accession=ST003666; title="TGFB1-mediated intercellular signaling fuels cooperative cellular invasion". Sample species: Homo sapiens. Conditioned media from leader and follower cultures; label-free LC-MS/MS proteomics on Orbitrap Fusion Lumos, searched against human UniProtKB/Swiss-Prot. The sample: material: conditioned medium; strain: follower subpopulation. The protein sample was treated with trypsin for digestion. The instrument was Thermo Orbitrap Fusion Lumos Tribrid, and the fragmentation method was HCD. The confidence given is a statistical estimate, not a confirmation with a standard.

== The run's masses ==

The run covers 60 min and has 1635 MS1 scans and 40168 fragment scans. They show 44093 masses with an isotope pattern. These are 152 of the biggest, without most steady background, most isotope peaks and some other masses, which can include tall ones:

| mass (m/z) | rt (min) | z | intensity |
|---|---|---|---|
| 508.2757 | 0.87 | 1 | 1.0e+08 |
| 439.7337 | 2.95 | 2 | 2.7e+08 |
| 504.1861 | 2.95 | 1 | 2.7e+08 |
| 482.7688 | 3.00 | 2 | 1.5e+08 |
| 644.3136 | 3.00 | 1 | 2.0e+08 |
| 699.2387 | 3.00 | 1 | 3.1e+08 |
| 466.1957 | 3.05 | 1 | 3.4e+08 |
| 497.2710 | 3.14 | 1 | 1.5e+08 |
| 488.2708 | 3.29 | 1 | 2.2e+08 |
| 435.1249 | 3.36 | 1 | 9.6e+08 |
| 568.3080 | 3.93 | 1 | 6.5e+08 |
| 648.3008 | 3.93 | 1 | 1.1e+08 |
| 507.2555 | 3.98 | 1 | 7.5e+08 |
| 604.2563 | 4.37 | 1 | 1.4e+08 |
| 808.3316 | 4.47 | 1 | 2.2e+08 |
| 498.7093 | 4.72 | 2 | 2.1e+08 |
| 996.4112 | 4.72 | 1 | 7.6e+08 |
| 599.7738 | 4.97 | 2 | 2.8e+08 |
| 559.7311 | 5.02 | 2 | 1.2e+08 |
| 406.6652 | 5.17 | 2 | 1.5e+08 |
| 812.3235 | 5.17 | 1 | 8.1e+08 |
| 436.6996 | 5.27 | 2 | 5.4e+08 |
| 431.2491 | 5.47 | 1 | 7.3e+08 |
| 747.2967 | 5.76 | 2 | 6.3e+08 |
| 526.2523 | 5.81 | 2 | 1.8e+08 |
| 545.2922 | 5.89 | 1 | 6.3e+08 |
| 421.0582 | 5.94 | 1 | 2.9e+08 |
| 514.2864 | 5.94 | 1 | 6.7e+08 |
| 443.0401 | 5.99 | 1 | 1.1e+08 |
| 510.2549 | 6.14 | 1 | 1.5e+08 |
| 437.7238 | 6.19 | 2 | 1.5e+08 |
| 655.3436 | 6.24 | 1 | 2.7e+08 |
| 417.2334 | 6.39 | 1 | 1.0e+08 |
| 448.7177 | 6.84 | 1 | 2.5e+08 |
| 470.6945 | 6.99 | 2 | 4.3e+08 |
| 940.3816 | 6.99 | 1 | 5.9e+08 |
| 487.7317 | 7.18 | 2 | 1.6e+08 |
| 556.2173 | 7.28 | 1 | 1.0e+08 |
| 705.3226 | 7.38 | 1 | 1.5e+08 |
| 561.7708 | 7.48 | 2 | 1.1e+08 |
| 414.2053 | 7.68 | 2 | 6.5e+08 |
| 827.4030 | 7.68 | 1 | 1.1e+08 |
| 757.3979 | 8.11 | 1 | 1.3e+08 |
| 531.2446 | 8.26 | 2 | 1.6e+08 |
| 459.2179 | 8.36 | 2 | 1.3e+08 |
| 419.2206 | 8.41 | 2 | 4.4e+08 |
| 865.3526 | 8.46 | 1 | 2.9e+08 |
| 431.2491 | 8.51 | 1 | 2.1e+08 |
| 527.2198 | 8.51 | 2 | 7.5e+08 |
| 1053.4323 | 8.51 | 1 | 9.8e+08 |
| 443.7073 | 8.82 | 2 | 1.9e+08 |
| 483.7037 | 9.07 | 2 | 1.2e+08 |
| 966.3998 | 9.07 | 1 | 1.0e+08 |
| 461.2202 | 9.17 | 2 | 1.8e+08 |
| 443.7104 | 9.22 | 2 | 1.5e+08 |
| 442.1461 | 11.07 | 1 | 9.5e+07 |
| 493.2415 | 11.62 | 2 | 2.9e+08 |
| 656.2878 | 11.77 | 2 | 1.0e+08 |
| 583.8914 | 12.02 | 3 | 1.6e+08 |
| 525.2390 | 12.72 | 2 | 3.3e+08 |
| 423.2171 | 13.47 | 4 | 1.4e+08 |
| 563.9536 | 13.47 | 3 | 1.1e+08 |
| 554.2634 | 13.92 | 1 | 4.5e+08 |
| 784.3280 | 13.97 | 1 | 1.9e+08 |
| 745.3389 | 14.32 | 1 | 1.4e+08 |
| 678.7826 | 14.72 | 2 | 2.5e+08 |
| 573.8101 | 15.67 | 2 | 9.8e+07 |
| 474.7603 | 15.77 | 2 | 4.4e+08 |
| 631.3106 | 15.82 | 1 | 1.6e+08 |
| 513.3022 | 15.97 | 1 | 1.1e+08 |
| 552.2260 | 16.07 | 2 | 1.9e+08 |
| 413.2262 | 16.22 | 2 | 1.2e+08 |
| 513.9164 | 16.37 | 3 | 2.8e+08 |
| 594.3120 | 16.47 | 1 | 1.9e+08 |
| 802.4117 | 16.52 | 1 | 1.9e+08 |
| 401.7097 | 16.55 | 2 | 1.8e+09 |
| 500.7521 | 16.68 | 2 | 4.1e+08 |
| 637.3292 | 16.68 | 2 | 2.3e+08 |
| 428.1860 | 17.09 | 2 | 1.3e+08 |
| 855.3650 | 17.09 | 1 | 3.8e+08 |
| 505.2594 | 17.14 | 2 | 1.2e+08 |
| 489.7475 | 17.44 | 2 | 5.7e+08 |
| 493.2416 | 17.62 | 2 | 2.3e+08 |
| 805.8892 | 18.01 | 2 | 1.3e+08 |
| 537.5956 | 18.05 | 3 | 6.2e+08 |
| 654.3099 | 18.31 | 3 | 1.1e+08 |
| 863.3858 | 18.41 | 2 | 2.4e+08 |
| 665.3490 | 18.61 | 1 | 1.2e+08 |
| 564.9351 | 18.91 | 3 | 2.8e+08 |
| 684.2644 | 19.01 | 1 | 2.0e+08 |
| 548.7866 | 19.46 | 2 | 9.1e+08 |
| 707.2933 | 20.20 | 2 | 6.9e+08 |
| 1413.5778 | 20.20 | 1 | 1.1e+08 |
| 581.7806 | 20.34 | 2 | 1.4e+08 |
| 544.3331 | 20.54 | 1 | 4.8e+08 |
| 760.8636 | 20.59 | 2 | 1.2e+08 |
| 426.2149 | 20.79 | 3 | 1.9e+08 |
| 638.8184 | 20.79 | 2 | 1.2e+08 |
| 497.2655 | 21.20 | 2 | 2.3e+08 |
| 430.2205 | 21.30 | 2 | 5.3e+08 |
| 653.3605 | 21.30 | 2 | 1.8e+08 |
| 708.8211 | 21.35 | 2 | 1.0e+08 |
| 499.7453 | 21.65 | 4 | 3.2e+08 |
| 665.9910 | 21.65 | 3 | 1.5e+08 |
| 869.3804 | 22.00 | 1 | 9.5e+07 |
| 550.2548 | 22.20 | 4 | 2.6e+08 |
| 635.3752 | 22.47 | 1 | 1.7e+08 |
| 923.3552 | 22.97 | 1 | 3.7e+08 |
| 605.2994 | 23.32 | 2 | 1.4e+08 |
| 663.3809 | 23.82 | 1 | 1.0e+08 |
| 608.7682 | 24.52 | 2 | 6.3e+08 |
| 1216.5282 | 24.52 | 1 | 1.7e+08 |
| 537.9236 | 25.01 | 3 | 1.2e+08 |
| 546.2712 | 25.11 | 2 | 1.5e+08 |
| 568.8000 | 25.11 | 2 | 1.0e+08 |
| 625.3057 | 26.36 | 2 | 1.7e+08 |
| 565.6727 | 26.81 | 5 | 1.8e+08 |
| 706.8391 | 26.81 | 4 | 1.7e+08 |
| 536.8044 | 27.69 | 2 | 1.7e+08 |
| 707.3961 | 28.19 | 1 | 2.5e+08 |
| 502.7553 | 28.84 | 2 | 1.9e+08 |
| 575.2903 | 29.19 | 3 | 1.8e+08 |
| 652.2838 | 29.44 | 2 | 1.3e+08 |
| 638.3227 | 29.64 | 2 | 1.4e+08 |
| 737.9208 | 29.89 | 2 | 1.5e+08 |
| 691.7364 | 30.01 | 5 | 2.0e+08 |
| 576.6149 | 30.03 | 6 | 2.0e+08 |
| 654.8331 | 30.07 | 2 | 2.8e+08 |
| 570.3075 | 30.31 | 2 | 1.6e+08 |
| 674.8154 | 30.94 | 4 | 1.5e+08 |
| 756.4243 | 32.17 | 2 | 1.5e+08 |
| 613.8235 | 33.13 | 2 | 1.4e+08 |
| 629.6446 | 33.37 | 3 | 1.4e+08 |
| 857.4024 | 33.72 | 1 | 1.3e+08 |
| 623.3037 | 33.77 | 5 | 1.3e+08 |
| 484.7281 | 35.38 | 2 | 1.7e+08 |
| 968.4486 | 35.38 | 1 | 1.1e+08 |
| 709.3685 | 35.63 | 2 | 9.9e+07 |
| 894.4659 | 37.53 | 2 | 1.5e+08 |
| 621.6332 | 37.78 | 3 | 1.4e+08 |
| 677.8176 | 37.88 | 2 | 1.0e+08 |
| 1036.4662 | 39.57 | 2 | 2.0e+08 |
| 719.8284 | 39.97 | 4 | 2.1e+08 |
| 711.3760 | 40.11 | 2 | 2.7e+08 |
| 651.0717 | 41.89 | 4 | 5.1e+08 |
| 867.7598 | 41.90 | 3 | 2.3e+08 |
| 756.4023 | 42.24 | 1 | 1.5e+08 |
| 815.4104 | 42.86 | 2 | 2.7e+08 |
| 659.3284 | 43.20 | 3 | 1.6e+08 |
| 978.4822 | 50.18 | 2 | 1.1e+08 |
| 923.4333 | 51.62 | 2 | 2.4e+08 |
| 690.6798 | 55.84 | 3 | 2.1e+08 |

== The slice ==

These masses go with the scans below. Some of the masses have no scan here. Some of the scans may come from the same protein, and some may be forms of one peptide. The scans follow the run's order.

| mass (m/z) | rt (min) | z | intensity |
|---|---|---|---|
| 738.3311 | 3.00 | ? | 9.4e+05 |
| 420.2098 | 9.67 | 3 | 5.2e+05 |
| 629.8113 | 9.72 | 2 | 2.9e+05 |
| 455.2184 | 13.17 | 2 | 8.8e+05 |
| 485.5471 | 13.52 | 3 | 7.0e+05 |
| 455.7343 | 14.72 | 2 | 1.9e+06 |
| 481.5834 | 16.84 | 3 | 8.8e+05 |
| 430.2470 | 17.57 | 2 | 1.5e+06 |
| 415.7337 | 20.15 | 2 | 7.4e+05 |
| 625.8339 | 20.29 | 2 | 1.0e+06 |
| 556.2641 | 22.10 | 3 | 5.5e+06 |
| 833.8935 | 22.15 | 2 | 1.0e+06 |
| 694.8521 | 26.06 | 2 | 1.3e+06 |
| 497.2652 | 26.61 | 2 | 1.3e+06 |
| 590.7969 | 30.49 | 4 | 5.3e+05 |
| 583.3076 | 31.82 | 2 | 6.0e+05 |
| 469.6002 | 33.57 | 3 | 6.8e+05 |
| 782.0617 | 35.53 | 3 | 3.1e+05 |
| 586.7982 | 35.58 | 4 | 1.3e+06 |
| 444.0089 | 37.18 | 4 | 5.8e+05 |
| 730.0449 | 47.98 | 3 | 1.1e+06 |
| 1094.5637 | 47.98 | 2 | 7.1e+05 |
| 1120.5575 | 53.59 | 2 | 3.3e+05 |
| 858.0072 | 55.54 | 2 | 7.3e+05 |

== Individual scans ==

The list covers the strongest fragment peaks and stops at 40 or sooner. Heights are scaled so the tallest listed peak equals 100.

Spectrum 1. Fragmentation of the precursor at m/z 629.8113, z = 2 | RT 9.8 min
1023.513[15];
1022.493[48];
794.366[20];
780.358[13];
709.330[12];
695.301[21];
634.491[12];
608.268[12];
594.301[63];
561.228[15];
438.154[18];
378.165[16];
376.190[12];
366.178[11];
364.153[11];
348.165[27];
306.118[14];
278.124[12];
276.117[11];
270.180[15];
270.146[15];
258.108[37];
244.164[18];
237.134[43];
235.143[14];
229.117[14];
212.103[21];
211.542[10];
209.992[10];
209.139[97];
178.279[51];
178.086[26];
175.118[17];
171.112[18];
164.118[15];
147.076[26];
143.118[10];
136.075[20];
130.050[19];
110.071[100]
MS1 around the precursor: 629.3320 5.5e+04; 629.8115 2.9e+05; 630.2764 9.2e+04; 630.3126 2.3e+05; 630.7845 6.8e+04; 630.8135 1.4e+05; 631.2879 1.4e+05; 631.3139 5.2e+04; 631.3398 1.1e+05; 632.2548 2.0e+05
Peak labels: 175.118 (y1) | 594.301 (y5) | 709.330 (y6) | 780.358 (y7) | 1022.493 (y9) | 237.134 (b2) | 366.178 (b3) | 348.165 (b3-H2O) | 209.139 (a2) | 229.117 (VE internal) | 258.108 (ADA internal) | 110.071 (immonium H) | 136.075 (immonium Y)
Suggested sequence: HVELADAGQYR
Est. probability: 99%

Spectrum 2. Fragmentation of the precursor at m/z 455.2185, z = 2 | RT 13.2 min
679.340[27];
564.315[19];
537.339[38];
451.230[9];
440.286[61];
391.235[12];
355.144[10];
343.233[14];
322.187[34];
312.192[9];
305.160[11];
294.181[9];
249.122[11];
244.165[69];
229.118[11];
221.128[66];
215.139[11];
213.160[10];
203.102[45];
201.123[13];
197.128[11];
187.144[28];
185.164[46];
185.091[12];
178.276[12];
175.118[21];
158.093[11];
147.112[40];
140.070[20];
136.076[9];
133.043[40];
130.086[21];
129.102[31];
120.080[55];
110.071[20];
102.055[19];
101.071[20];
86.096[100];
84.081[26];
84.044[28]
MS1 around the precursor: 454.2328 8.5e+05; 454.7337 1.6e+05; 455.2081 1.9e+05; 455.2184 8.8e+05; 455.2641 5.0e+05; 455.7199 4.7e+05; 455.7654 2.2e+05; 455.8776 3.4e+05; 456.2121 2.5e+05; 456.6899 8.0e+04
Peak labels: 175.118 (y1) | 322.187 (y2) | 451.230 (y3) | 564.315 (y4) | 679.340 (y5) | 158.093 (y1-NH3) | 305.160 (y2-NH3) | 203.102 (a2) | 84.044 (immonium E-H2O) | 86.096 (immonium L/I) | 102.055 (immonium E) | 120.080 (immonium F)
Suggested sequence: TEDLEFR
Est. probability: 99%

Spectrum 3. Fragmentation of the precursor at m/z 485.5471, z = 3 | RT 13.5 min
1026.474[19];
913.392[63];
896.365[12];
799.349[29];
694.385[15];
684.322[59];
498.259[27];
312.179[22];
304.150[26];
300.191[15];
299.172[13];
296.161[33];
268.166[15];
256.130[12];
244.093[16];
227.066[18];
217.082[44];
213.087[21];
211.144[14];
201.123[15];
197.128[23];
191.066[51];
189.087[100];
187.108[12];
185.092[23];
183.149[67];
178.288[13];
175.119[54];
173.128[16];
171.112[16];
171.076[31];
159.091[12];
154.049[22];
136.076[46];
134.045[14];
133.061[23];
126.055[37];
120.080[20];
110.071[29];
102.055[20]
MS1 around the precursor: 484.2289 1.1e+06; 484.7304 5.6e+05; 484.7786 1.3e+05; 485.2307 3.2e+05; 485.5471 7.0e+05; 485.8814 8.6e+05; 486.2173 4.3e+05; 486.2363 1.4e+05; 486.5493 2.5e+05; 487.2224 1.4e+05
Peak labels: 175.119 (y1) | 312.179 (y2) | 498.259 (y3) | 684.322 (y5) | 799.349 (y6) | 913.392 (y7) | 1026.474 (y8) | 217.082 (b2) | 896.365 (y7-NH3) | 189.087 (a2) | 183.149 (PI-CO internal) | 185.092 (DP-CO internal) | 211.144 (PI internal) | 213.087 (DP internal) | 102.055 (immonium E) | 110.071 (immonium H) | 159.091 (immonium W)
Suggested sequence: SEDPINDGEWHR
Est. probability: 99%

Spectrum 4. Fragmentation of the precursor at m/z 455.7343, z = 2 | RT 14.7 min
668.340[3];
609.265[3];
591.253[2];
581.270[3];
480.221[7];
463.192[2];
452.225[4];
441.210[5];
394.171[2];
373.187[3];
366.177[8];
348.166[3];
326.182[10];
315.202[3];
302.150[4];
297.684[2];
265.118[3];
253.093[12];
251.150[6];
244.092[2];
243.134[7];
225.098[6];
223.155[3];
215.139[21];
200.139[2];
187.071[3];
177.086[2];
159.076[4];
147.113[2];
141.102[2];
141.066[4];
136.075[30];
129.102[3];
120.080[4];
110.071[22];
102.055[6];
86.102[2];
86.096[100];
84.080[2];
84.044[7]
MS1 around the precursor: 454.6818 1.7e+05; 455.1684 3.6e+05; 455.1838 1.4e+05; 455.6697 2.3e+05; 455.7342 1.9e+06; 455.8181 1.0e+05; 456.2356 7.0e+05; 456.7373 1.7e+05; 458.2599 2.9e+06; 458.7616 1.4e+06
Peak labels: 326.182 (y3) | 441.210 (y4) | 668.340 (y6) | 243.134 (b2) | 215.139 (a2) | 223.155 (HL-CO internal) | 225.098 (DH-CO internal) | 244.092 (EN internal) | 251.150 (HL internal) | 253.093 (DH internal) | 366.177 (IDH internal) | 480.221 (NIDH internal) | 84.044 (immonium E-H2O) | 86.096 (immonium L/I) | 102.055 (immonium E) | 110.071 (immonium H)
Suggested sequence: IENIDHLG
Est. probability: 30%

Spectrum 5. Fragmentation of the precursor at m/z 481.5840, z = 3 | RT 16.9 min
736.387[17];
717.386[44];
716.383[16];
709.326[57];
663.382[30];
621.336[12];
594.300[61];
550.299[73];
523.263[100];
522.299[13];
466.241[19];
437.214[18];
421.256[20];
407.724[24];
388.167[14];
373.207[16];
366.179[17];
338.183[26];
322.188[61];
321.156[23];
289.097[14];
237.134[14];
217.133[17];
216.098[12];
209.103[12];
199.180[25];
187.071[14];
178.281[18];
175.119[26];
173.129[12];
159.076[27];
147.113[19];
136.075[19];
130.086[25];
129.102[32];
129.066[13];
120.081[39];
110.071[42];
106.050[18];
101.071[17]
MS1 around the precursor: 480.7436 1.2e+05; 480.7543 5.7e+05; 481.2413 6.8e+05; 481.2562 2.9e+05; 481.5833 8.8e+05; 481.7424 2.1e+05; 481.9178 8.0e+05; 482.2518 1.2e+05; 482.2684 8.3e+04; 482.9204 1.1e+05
Against scan 1, this peptide measures about 184.12 Da heavier. Recurring here: scan 1's y1, y5 and y6. Shifted by that mass: that scan's b2 to 421.256 (b4 here), b3 to 550.299 (b5 here).
Peak labels: 175.119 (y1) | 338.183 (y2) | 466.241 (y3) | 523.263 (y4) | 594.300 (y5) | 709.326 (y6) | 322.188 (b3) | 421.256 (b4) | 550.299 (b5) | 663.382 (b6) | 321.156 (y2-NH3) | 129.066 (AG internal) | 159.076 (AD-CO internal) | 187.071 (AD internal) | 209.103 (AH internal) | 237.134 (HV internal) | 366.179 (HVE internal) | 437.214 (AHVE internal) | 101.071 (immonium Q) | 110.071 (immonium H) | 136.075 (immonium Y)
Suggested sequence: IAHVELADAGQYR
Est. probability: 99%

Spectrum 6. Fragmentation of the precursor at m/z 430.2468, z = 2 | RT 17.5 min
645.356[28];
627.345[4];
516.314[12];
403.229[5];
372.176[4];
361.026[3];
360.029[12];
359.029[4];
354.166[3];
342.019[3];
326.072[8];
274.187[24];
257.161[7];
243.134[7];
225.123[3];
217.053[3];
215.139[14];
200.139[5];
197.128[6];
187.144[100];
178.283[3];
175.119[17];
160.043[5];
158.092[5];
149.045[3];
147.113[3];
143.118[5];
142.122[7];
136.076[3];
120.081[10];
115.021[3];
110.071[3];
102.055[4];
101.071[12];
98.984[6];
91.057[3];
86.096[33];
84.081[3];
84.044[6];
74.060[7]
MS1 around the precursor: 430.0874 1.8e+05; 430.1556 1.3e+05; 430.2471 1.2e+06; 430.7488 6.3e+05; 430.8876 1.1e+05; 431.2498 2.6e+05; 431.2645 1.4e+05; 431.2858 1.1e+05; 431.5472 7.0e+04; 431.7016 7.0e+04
Peak labels: 175.119 (y1) | 274.187 (y2) | 403.229 (y3) | 516.314 (y4) | 645.356 (y5) | 215.139 (b2) | 158.092 (y1-NH3) | 257.161 (y2-NH3) | 627.345 (y5-H2O) | 197.128 (b2-H2O) | 74.060 (a1) | 187.144 (a2) | 225.123 (IE-H2O internal) | 243.134 (IE internal) | 354.166 (ELE-H2O internal) | 372.176 (ELE internal) | 84.044 (immonium E-H2O) | 86.096 (immonium L/I) | 102.055 (immonium E)
Suggested sequence: TIELEVR
Est. probability: 99%

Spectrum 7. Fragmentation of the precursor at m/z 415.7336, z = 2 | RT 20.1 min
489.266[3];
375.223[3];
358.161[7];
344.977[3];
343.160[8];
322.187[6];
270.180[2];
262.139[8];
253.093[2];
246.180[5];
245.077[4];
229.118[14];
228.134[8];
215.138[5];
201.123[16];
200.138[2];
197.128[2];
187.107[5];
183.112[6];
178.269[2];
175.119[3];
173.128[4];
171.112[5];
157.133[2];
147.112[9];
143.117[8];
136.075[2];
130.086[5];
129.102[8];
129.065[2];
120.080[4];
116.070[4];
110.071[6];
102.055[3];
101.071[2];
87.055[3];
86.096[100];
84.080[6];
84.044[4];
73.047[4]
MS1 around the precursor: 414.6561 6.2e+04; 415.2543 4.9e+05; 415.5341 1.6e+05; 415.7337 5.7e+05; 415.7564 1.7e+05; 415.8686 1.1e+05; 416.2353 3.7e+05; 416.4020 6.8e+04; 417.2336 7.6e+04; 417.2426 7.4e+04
Peak labels: 147.112 (y1) | 262.139 (y2) | 375.223 (y3) | 489.266 (y4) | 229.118 (b2) | 129.102 (y1-H2O) | 130.086 (y1-NH3) | 201.123 (a2) | 200.138 (LN-CO internal) | 228.134 (LN internal) | 343.160 (DLN internal) | 84.080 (immonium K-NH3) | 86.096 (immonium L/I) | 87.055 (immonium N)
Suggested sequence: LDLNLDK
Est. probability: 98%

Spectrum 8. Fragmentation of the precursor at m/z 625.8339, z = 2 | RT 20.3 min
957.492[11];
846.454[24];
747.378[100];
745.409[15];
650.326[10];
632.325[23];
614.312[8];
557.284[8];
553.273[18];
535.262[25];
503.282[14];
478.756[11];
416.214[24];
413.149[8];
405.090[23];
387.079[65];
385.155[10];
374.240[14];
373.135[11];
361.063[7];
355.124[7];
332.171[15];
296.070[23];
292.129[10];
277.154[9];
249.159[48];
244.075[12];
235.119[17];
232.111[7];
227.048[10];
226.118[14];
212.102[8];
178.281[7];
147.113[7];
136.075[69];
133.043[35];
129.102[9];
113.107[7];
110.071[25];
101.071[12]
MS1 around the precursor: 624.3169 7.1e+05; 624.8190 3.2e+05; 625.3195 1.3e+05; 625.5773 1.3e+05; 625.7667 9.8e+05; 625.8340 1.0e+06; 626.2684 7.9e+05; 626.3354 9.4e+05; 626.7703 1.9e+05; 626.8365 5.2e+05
Peak labels: 147.113 (y1) | 374.240 (y3) | 503.282 (y4) | 632.325 (y5) | 745.409 (y6) | 846.454 (y7) | 277.154 (b2) | 129.102 (y1-H2O) | 614.312 (y5-H2O) | 957.492 (y8-NH3) | 478.756 (y8-H2O++) | 249.159 (a2) | 355.124 (EEN-H2O internal) | 373.135 (EEN internal) | 101.071 (immonium Q) | 136.075 (immonium Y)
Suggested sequence: LYQTIEENIK
Est. probability: 99%

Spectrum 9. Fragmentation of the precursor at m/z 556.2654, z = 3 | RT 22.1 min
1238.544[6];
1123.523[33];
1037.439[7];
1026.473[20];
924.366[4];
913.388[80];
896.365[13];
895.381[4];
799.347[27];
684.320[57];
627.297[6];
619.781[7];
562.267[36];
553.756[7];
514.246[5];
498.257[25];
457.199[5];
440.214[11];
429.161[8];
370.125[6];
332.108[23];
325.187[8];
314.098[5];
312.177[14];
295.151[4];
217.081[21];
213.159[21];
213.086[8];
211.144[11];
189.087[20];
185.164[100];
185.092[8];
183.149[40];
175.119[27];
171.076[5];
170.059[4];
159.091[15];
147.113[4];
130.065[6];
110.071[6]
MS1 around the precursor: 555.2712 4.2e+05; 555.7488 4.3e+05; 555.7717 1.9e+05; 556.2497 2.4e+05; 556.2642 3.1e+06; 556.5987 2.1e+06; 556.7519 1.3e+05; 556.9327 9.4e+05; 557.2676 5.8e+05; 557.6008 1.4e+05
Relative to scan 3, the neutral mass is about 212.15 Da heavier. Shared peaks include that scan's y1, y2, y3, y5, y6, y7 and y8.
Peak labels: 175.119 (y1) | 312.177 (y2) | 498.257 (y3) | 627.297 (y4) | 684.320 (y5) | 799.347 (y6) | 913.388 (y7) | 457.199 (y7++) | 1026.473 (y8) | 1123.523 (y9) | 562.267 (y9++) | 1238.544 (y10) | 619.781 (y10++) | 213.159 (b2) | 295.151 (y2-NH3) | 895.381 (y7-H2O) | 896.365 (y7-NH3) | 553.756 (y9-NH3++) | 185.164 (a2) | 183.149 (PI-CO internal) | 185.092 (DP-CO internal) | 189.087 (SE-CO internal) | 211.144 (PI internal) | 213.086 (DP internal) | 217.081 (SE internal) | 314.098 (SED-H2O internal) | 325.187 (PIN internal) | 332.108 (SED internal) | 429.161 (SEDP internal) | 440.214 (DPIN internal) | 110.071 (immonium H) | 159.091 (immonium W)
Suggested sequence: LVSEDPINDGEWHR
Est. probability: 99%

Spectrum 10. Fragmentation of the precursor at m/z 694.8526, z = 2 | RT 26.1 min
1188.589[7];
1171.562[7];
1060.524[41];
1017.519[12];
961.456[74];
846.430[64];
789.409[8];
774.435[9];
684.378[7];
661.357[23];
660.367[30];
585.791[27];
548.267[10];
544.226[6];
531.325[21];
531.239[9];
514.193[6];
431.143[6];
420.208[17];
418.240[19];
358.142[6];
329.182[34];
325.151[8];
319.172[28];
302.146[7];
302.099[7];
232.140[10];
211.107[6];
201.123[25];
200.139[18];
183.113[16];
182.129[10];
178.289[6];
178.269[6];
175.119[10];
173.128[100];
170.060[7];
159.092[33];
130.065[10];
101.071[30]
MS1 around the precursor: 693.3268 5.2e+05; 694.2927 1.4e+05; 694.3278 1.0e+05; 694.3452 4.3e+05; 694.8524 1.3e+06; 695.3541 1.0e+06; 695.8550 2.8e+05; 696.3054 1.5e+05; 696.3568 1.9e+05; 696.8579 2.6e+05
Peak labels: 175.119 (y1) | 232.140 (y2) | 319.172 (y3) | 418.240 (y4) | 531.325 (y5) | 660.367 (y6) | 789.409 (y7) | 846.430 (y8) | 961.456 (y9) | 1060.524 (y10) | 1188.589 (y11) | 201.123 (b2) | 329.182 (b3) | 302.146 (y3-NH3) | 1171.562 (y11-NH3) | 585.791 (y11-H2O++) | 183.113 (b2-H2O) | 173.128 (a2) | 302.099 (DGE internal) | 431.143 (DGEE internal) | 101.071 (immonium Q)
Suggested sequence: SIQVDGEELVSGR
Est. probability: 99%

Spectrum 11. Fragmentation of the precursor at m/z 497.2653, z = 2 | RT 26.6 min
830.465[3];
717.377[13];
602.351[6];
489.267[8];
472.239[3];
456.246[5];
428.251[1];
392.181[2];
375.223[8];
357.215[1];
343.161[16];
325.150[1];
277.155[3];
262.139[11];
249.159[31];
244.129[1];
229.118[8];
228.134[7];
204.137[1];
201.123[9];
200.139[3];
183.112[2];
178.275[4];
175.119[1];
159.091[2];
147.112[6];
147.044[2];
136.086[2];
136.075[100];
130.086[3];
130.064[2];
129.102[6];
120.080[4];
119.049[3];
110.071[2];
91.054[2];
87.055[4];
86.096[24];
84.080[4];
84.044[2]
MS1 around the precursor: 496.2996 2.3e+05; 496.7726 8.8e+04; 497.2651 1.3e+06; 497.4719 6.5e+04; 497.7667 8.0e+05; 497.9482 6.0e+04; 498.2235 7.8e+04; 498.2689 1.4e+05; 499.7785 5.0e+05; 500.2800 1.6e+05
Against scan 7, this peptide measures about 163.06 Da heavier. The peaks in common include that scan's y1, y2, y3 and y4. Shifted by that mass: scan 7's b2 to 392.181 (b3 here).
Peak labels: 147.112 (y1) | 262.139 (y2) | 375.223 (y3) | 489.267 (y4) | 602.351 (y5) | 717.377 (y6) | 830.465 (y7) | 277.155 (b2) | 392.181 (b3) | 129.102 (y1-H2O) | 130.086 (y1-NH3) | 244.129 (y2-H2O) | 357.215 (y3-H2O) | 472.239 (y4-NH3) | 249.159 (a2) | 200.139 (LN-CO internal) | 201.123 (LD-CO internal) | 228.134 (LN internal) | 229.118 (LD internal) | 343.161 (DLN internal) | 456.246 (LDLN internal) | 84.080 (immonium K-NH3) | 86.096 (immonium L/I) | 87.055 (immonium N) | 136.075 (immonium Y)
Suggested sequence: YLDLNLDK
Est. probability: 99%

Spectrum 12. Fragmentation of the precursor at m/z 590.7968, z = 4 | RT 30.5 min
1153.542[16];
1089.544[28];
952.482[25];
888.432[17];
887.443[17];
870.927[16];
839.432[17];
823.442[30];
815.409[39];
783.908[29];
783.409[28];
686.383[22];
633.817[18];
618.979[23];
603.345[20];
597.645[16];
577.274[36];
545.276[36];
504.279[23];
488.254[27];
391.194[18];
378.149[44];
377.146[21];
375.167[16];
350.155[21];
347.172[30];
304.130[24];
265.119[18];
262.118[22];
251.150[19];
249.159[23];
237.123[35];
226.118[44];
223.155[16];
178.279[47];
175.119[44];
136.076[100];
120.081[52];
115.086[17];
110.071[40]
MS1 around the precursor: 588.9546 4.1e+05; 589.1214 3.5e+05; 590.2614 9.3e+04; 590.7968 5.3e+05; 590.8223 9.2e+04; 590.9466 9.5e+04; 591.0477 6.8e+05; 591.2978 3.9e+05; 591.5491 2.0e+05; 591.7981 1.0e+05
Peak labels: 175.119 (y1) | 391.194 (y3) | 504.279 (y4) | 603.345 (y5) | 887.443 (y7) | 1153.542 (y9) | 577.274 (y9++) | 633.817 (y10++) | 815.409 (y13++) | 618.979 (y15+++) | 686.383 (y6-CH4SO) | 823.442 (y7-CH4SO) | 952.482 (y8-CH4SO) | 1089.544 (y9-CH4SO) | 545.276 (y9-CH4SO++) | 783.409 (y13-CH4SO++) | 870.927 (y14-NH3++) | 375.167 (b4-H2O) | 488.254 (b5-H2O) | 223.155 (IH-CO internal) | 226.118 (PQ internal) | 237.123 (TY-CO internal) | 251.150 (IH internal) | 265.119 (TY internal) | 110.071 (immonium H) | 136.076 (immonium Y) | 783.908 (y13-CH4SO++ isotope)
Suggested sequence: AGTYLPQSYLIHEHM[Oxidation]VITDR
Est. probability: 90%

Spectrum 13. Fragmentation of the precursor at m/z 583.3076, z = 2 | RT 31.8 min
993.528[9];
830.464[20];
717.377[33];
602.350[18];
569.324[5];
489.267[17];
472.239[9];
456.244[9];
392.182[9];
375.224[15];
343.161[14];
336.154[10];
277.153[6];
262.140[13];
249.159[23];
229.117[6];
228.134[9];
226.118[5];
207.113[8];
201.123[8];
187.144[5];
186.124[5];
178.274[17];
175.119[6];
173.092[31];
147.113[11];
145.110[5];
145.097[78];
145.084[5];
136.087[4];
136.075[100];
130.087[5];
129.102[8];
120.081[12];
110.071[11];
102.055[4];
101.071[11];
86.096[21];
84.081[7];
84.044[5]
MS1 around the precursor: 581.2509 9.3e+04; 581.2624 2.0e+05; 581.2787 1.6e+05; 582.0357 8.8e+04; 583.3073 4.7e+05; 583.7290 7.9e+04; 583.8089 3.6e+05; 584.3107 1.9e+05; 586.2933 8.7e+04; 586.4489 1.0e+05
Compared with scan 11, the neutral mass is about 172.08 Da heavier. Shared peaks include that scan's y1, y2, y3, y4, y5, y6 and y7.
Peak labels: 147.113 (y1) | 262.140 (y2) | 375.224 (y3) | 489.267 (y4) | 602.350 (y5) | 717.377 (y6) | 830.464 (y7) | 993.528 (y8) | 173.092 (b2) | 336.154 (b3) | 129.102 (y1-H2O) | 130.087 (y1-NH3) | 472.239 (y4-NH3) | 145.097 (a2) | 201.123 (LD-CO internal) | 228.134 (LN internal) | 229.117 (LD internal) | 249.159 (YL-CO internal) | 277.153 (YL internal) | 343.161 (DLN internal) | 392.182 (YLD internal) | 456.244 (LDLN internal) | 84.081 (immonium K-NH3) | 86.096 (immonium L/I) | 136.075 (immonium Y)
Suggested sequence: TAYLDLNLDK
Est. probability: 99%

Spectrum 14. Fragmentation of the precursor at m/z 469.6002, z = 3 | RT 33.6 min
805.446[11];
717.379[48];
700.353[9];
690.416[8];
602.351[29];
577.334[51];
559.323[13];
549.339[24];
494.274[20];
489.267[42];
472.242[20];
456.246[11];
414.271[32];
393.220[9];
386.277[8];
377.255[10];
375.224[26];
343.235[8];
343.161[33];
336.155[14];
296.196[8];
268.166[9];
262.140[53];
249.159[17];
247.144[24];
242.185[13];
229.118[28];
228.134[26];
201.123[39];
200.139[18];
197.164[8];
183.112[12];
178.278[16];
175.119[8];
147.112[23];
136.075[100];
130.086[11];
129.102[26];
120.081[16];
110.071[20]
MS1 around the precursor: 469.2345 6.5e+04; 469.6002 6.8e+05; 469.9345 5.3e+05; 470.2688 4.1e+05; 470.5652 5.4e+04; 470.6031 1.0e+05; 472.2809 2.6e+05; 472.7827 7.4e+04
Relative to scan 13, this peptide measures about 241.18 Da heavier. Recurring here: scan 13's y1, y2, y3, y4, y5 and y6. Shifted by that mass: that scan's b2 to 414.271 (b4 here), b3 to 577.334 (b5 here).
Peak labels: 147.112 (y1) | 262.140 (y2) | 375.224 (y3) | 489.267 (y4) | 602.351 (y5) | 717.379 (y6) | 242.185 (b2) | 343.235 (b3) | 414.271 (b4) | 577.334 (b5) | 690.416 (b6) | 805.446 (b7) | 129.102 (y1-H2O) | 130.086 (y1-NH3) | 472.242 (y4-NH3) | 700.353 (y6-NH3) | 559.323 (b5-H2O) | 386.277 (a4) | 549.339 (a5) | 200.139 (LN-CO internal) | 201.123 (LD-CO internal) | 228.134 (LN internal) | 229.118 (LD internal) | 336.155 (TAY internal) | 343.161 (DLN internal) | 456.246 (LDLN internal) | 136.075 (immonium Y)
Suggested sequence: KLTAYLDLNLDK
Est. probability: 99%

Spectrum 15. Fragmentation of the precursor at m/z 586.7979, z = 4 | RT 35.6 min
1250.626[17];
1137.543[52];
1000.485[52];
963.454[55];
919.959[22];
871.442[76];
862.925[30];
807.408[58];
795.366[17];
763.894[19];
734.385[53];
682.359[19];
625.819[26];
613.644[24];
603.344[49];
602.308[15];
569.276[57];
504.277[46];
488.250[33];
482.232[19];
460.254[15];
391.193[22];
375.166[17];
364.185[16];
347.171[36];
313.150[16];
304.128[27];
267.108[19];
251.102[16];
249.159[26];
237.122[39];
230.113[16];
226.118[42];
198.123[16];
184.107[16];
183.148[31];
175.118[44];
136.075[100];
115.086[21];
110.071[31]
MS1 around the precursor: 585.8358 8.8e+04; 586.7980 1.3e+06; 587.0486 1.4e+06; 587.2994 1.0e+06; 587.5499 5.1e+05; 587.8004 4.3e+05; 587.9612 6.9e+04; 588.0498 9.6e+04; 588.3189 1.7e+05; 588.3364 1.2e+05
Relative to scan 12, this peptide measures about 16.00 Da lighter. Shared peaks include that scan's y1, y3, y4 and y5. Moved by the same mass, divided by the ion's charge: that scan's y7 to 871.442, y9 to 1137.543, y9++ to 569.276, y10++ to 625.819, y13++ to 807.408.
Peak labels: 175.118 (y1) | 391.193 (y3) | 504.277 (y4) | 603.344 (y5) | 734.385 (y6) | 871.442 (y7) | 1000.485 (y8) | 1137.543 (y9) | 569.276 (y9++) | 1250.626 (y10) | 625.819 (y10++) | 682.359 (y11++) | 763.894 (y12++) | 807.408 (y13++) | 919.959 (y15++) | 613.644 (y15+++) | 230.113 (b3) | 375.166 (b4-H2O) | 488.250 (b5-H2O) | 963.454 (b9-H2O) | 198.123 (PQ-CO internal) | 226.118 (PQ internal) | 251.102 (SY internal) | 267.108 (HE internal) | 313.150 (PQS internal) | 364.185 (SYL internal) | 110.071 (immonium H) | 136.075 (immonium Y)
Suggested sequence: AGTYLPQSYLIHEHMVITDR
Est. probability: 99%

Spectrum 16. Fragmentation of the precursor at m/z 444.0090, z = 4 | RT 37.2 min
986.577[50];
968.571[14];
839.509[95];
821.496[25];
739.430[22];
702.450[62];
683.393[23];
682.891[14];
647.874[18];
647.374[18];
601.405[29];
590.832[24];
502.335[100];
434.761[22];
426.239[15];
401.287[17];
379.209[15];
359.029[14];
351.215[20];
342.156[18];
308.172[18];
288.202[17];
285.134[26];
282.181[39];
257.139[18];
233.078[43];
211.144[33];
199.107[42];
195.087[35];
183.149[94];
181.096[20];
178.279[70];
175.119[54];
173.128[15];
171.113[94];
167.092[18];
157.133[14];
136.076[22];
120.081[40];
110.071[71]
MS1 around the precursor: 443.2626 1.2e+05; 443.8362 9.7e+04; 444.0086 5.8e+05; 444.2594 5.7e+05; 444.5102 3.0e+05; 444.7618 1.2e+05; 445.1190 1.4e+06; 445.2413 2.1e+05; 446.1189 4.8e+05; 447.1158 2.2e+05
Peak labels: 175.119 (y1) | 288.202 (y2) | 401.287 (y3) | 502.335 (y4) | 601.405 (y5) | 702.450 (y6) | 839.509 (y7) | 986.577 (y8) | 590.832 (y10++) | 647.374 (y11++) | 682.891 (y12++) | 739.430 (y13++) | 199.107 (b2) | 821.496 (y7-H2O) | 968.571 (y8-H2O) | 181.096 (b2-H2O) | 171.113 (a2) | 167.092 (GH-CO internal) | 183.149 (PL-CO internal) | 195.087 (GH internal) | 211.144 (PL internal) | 257.139 (HF-CO internal) | 282.181 (PLA internal) | 285.134 (HF internal) | 308.172 (LGH internal) | 342.156 (GHF internal) | 379.209 (ALGH internal) | 110.071 (immonium H) | 120.081 (immonium F) | 647.874 (y11++ isotope)
Suggested sequence: PTPLALGHFHTVTLLR
Est. probability: 99%

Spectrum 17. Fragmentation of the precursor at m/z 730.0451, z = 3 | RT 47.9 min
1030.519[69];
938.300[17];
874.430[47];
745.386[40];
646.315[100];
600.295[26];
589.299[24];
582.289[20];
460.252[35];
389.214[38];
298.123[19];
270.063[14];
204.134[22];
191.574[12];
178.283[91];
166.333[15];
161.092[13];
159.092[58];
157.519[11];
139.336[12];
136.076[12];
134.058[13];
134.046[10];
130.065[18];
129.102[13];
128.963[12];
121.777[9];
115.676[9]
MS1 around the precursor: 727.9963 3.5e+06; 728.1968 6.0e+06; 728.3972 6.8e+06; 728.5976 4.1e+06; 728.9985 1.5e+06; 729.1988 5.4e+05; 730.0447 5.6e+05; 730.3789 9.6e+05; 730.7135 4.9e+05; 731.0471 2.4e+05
Peak labels: 204.134 (y2) | 389.214 (y4) | 460.252 (y5) | 589.299 (y6) | 646.315 (y7) | 745.386 (y8) | 874.430 (y9) | 1030.519 (y11) | 129.102 (y1-H2O) | 600.295 (b7-H2O) | 161.092 (a2) | 159.092 (immonium W)
Suggested sequence: TSTASGLLLWQGVEVGEAGQGK
Est. probability: 90%

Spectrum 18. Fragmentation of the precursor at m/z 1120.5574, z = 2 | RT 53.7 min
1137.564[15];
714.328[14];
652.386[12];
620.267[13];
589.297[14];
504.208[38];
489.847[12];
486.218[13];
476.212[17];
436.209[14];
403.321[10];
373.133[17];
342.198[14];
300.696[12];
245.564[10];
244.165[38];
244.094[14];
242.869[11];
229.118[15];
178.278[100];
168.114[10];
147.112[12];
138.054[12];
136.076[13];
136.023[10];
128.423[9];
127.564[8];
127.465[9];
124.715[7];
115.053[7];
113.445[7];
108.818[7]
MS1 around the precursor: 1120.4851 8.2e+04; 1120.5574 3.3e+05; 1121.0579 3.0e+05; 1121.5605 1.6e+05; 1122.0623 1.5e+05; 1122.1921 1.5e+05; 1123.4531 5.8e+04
Peak labels: 147.112 (y1) | 244.165 (y2) | 1137.564 (y11) | 229.118 (b2) | 342.198 (b3) | 714.328 (b6) | 373.133 (NEE internal) | 486.218 (LNEE internal) | 504.208 (PDYGA internal) | 136.076 (immonium Y)
Suggested sequence: LDLNEELYLGGYPDYGAIPK
Est. probability: 90%

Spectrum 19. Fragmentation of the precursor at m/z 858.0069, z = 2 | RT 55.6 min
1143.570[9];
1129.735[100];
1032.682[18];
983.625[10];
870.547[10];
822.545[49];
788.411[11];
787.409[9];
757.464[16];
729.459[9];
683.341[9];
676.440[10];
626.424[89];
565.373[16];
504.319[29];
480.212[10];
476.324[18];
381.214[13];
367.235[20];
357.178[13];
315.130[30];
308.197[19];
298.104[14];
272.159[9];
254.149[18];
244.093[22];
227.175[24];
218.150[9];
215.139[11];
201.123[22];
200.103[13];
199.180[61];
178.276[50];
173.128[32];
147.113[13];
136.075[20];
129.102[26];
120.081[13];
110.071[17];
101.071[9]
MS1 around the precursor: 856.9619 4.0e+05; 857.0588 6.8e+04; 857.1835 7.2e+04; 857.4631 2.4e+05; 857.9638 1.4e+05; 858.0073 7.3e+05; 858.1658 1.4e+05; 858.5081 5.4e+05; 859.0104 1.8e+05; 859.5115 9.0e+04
Peak labels: 147.113 (y1) | 626.424 (y6) | 822.545 (y8) | 1032.682 (y10) | 1129.735 (y11) | 565.373 (y11++) | 201.123 (b2) | 272.159 (b3) | 683.341 (b7) | 129.102 (y1-H2O) | 254.149 (b3-H2O) | 173.128 (a2) | 199.180 (LL-CO internal) | 200.103 (AQ internal) | 227.175 (LL internal) | 244.093 (QD internal) | 308.197 (PPL internal) | 315.130 (AQD internal) | 367.235 (PGVL internal) | 504.319 (PPLPV internal) | 101.071 (immonium Q)
Suggested sequence: SLAQDAPPLPVPGVLLK
Est. probability: 90%

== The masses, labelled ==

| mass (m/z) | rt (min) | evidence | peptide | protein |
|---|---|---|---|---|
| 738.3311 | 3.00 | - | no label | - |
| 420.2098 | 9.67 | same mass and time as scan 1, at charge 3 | HVELADAGQYR | HSPG2 |
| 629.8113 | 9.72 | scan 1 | HVELADAGQYR | HSPG2 |
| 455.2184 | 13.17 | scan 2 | TEDLEFR | LMNB1 |
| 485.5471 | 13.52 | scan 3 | SEDPINDGEWHR | HSPG2 |
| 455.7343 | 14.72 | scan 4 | IENIDHLG (only a guess) | ITM2B, if the peptide is right |
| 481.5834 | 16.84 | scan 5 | IAHVELADAGQYR | HSPG2 |
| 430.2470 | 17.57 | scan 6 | TIELEVR | HSPG2 (or a close relative) |
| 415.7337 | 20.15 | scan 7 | LDLNLDK | ITM2B |
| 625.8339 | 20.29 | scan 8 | LYQTIEENIK | ITM2B |
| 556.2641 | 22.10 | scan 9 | LVSEDPINDGEWHR | HSPG2 |
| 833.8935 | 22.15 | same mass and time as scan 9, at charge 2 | LVSEDPINDGEWHR | HSPG2 |
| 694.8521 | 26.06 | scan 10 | SIQVDGEELVSGR | HSPG2 |
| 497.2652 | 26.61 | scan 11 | YLDLNLDK | ITM2B |
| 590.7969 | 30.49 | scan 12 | AGTYLPQSYLIHEHM[Oxidation]VITDR | ITM2B |
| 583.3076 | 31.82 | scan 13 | TAYLDLNLDK | ITM2B |
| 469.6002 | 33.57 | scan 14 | KLTAYLDLNLDK | ITM2B |
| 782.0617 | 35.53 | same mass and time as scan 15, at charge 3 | AGTYLPQSYLIHEHMVITDR | ITM2B |
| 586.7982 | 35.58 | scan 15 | AGTYLPQSYLIHEHMVITDR | ITM2B |
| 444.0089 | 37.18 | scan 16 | PTPLALGHFHTVTLLR | HSPG2 |
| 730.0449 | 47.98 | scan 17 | TSTASGLLLWQGVEVGEAGQGK | HSPG2 |
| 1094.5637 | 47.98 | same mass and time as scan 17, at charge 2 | TSTASGLLLWQGVEVGEAGQGK | HSPG2 |
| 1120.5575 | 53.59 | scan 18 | LDLNEELYLGGYPDYGAIPK | HSPG2 |
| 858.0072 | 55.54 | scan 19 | SLAQDAPPLPVPGVLLK | CTAG1A |

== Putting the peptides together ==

- Scans 1, 3, 5, 6, 9, 10, 16, 17 and 18: 9 peptides of Basement membrane-specific heparan sulfate proteoglycan core protein (HSPG2, P98160). These scans cover residues 3542-3554, 3749-3764, 3790-3809, 4229-4257, 4282-4295 and 4306-4318 of its 4391 residues. 1 of the peptides could also come from a close relative.
- Scans 7, 8, 11, 12, 13, 14 and 15: 6 peptides of Integral membrane protein 2B (ITM2B, Q9Y287). These scans cover residues 111-120, 152-163 and 189-208 of its 266 residues. Scan 4 may belong here too.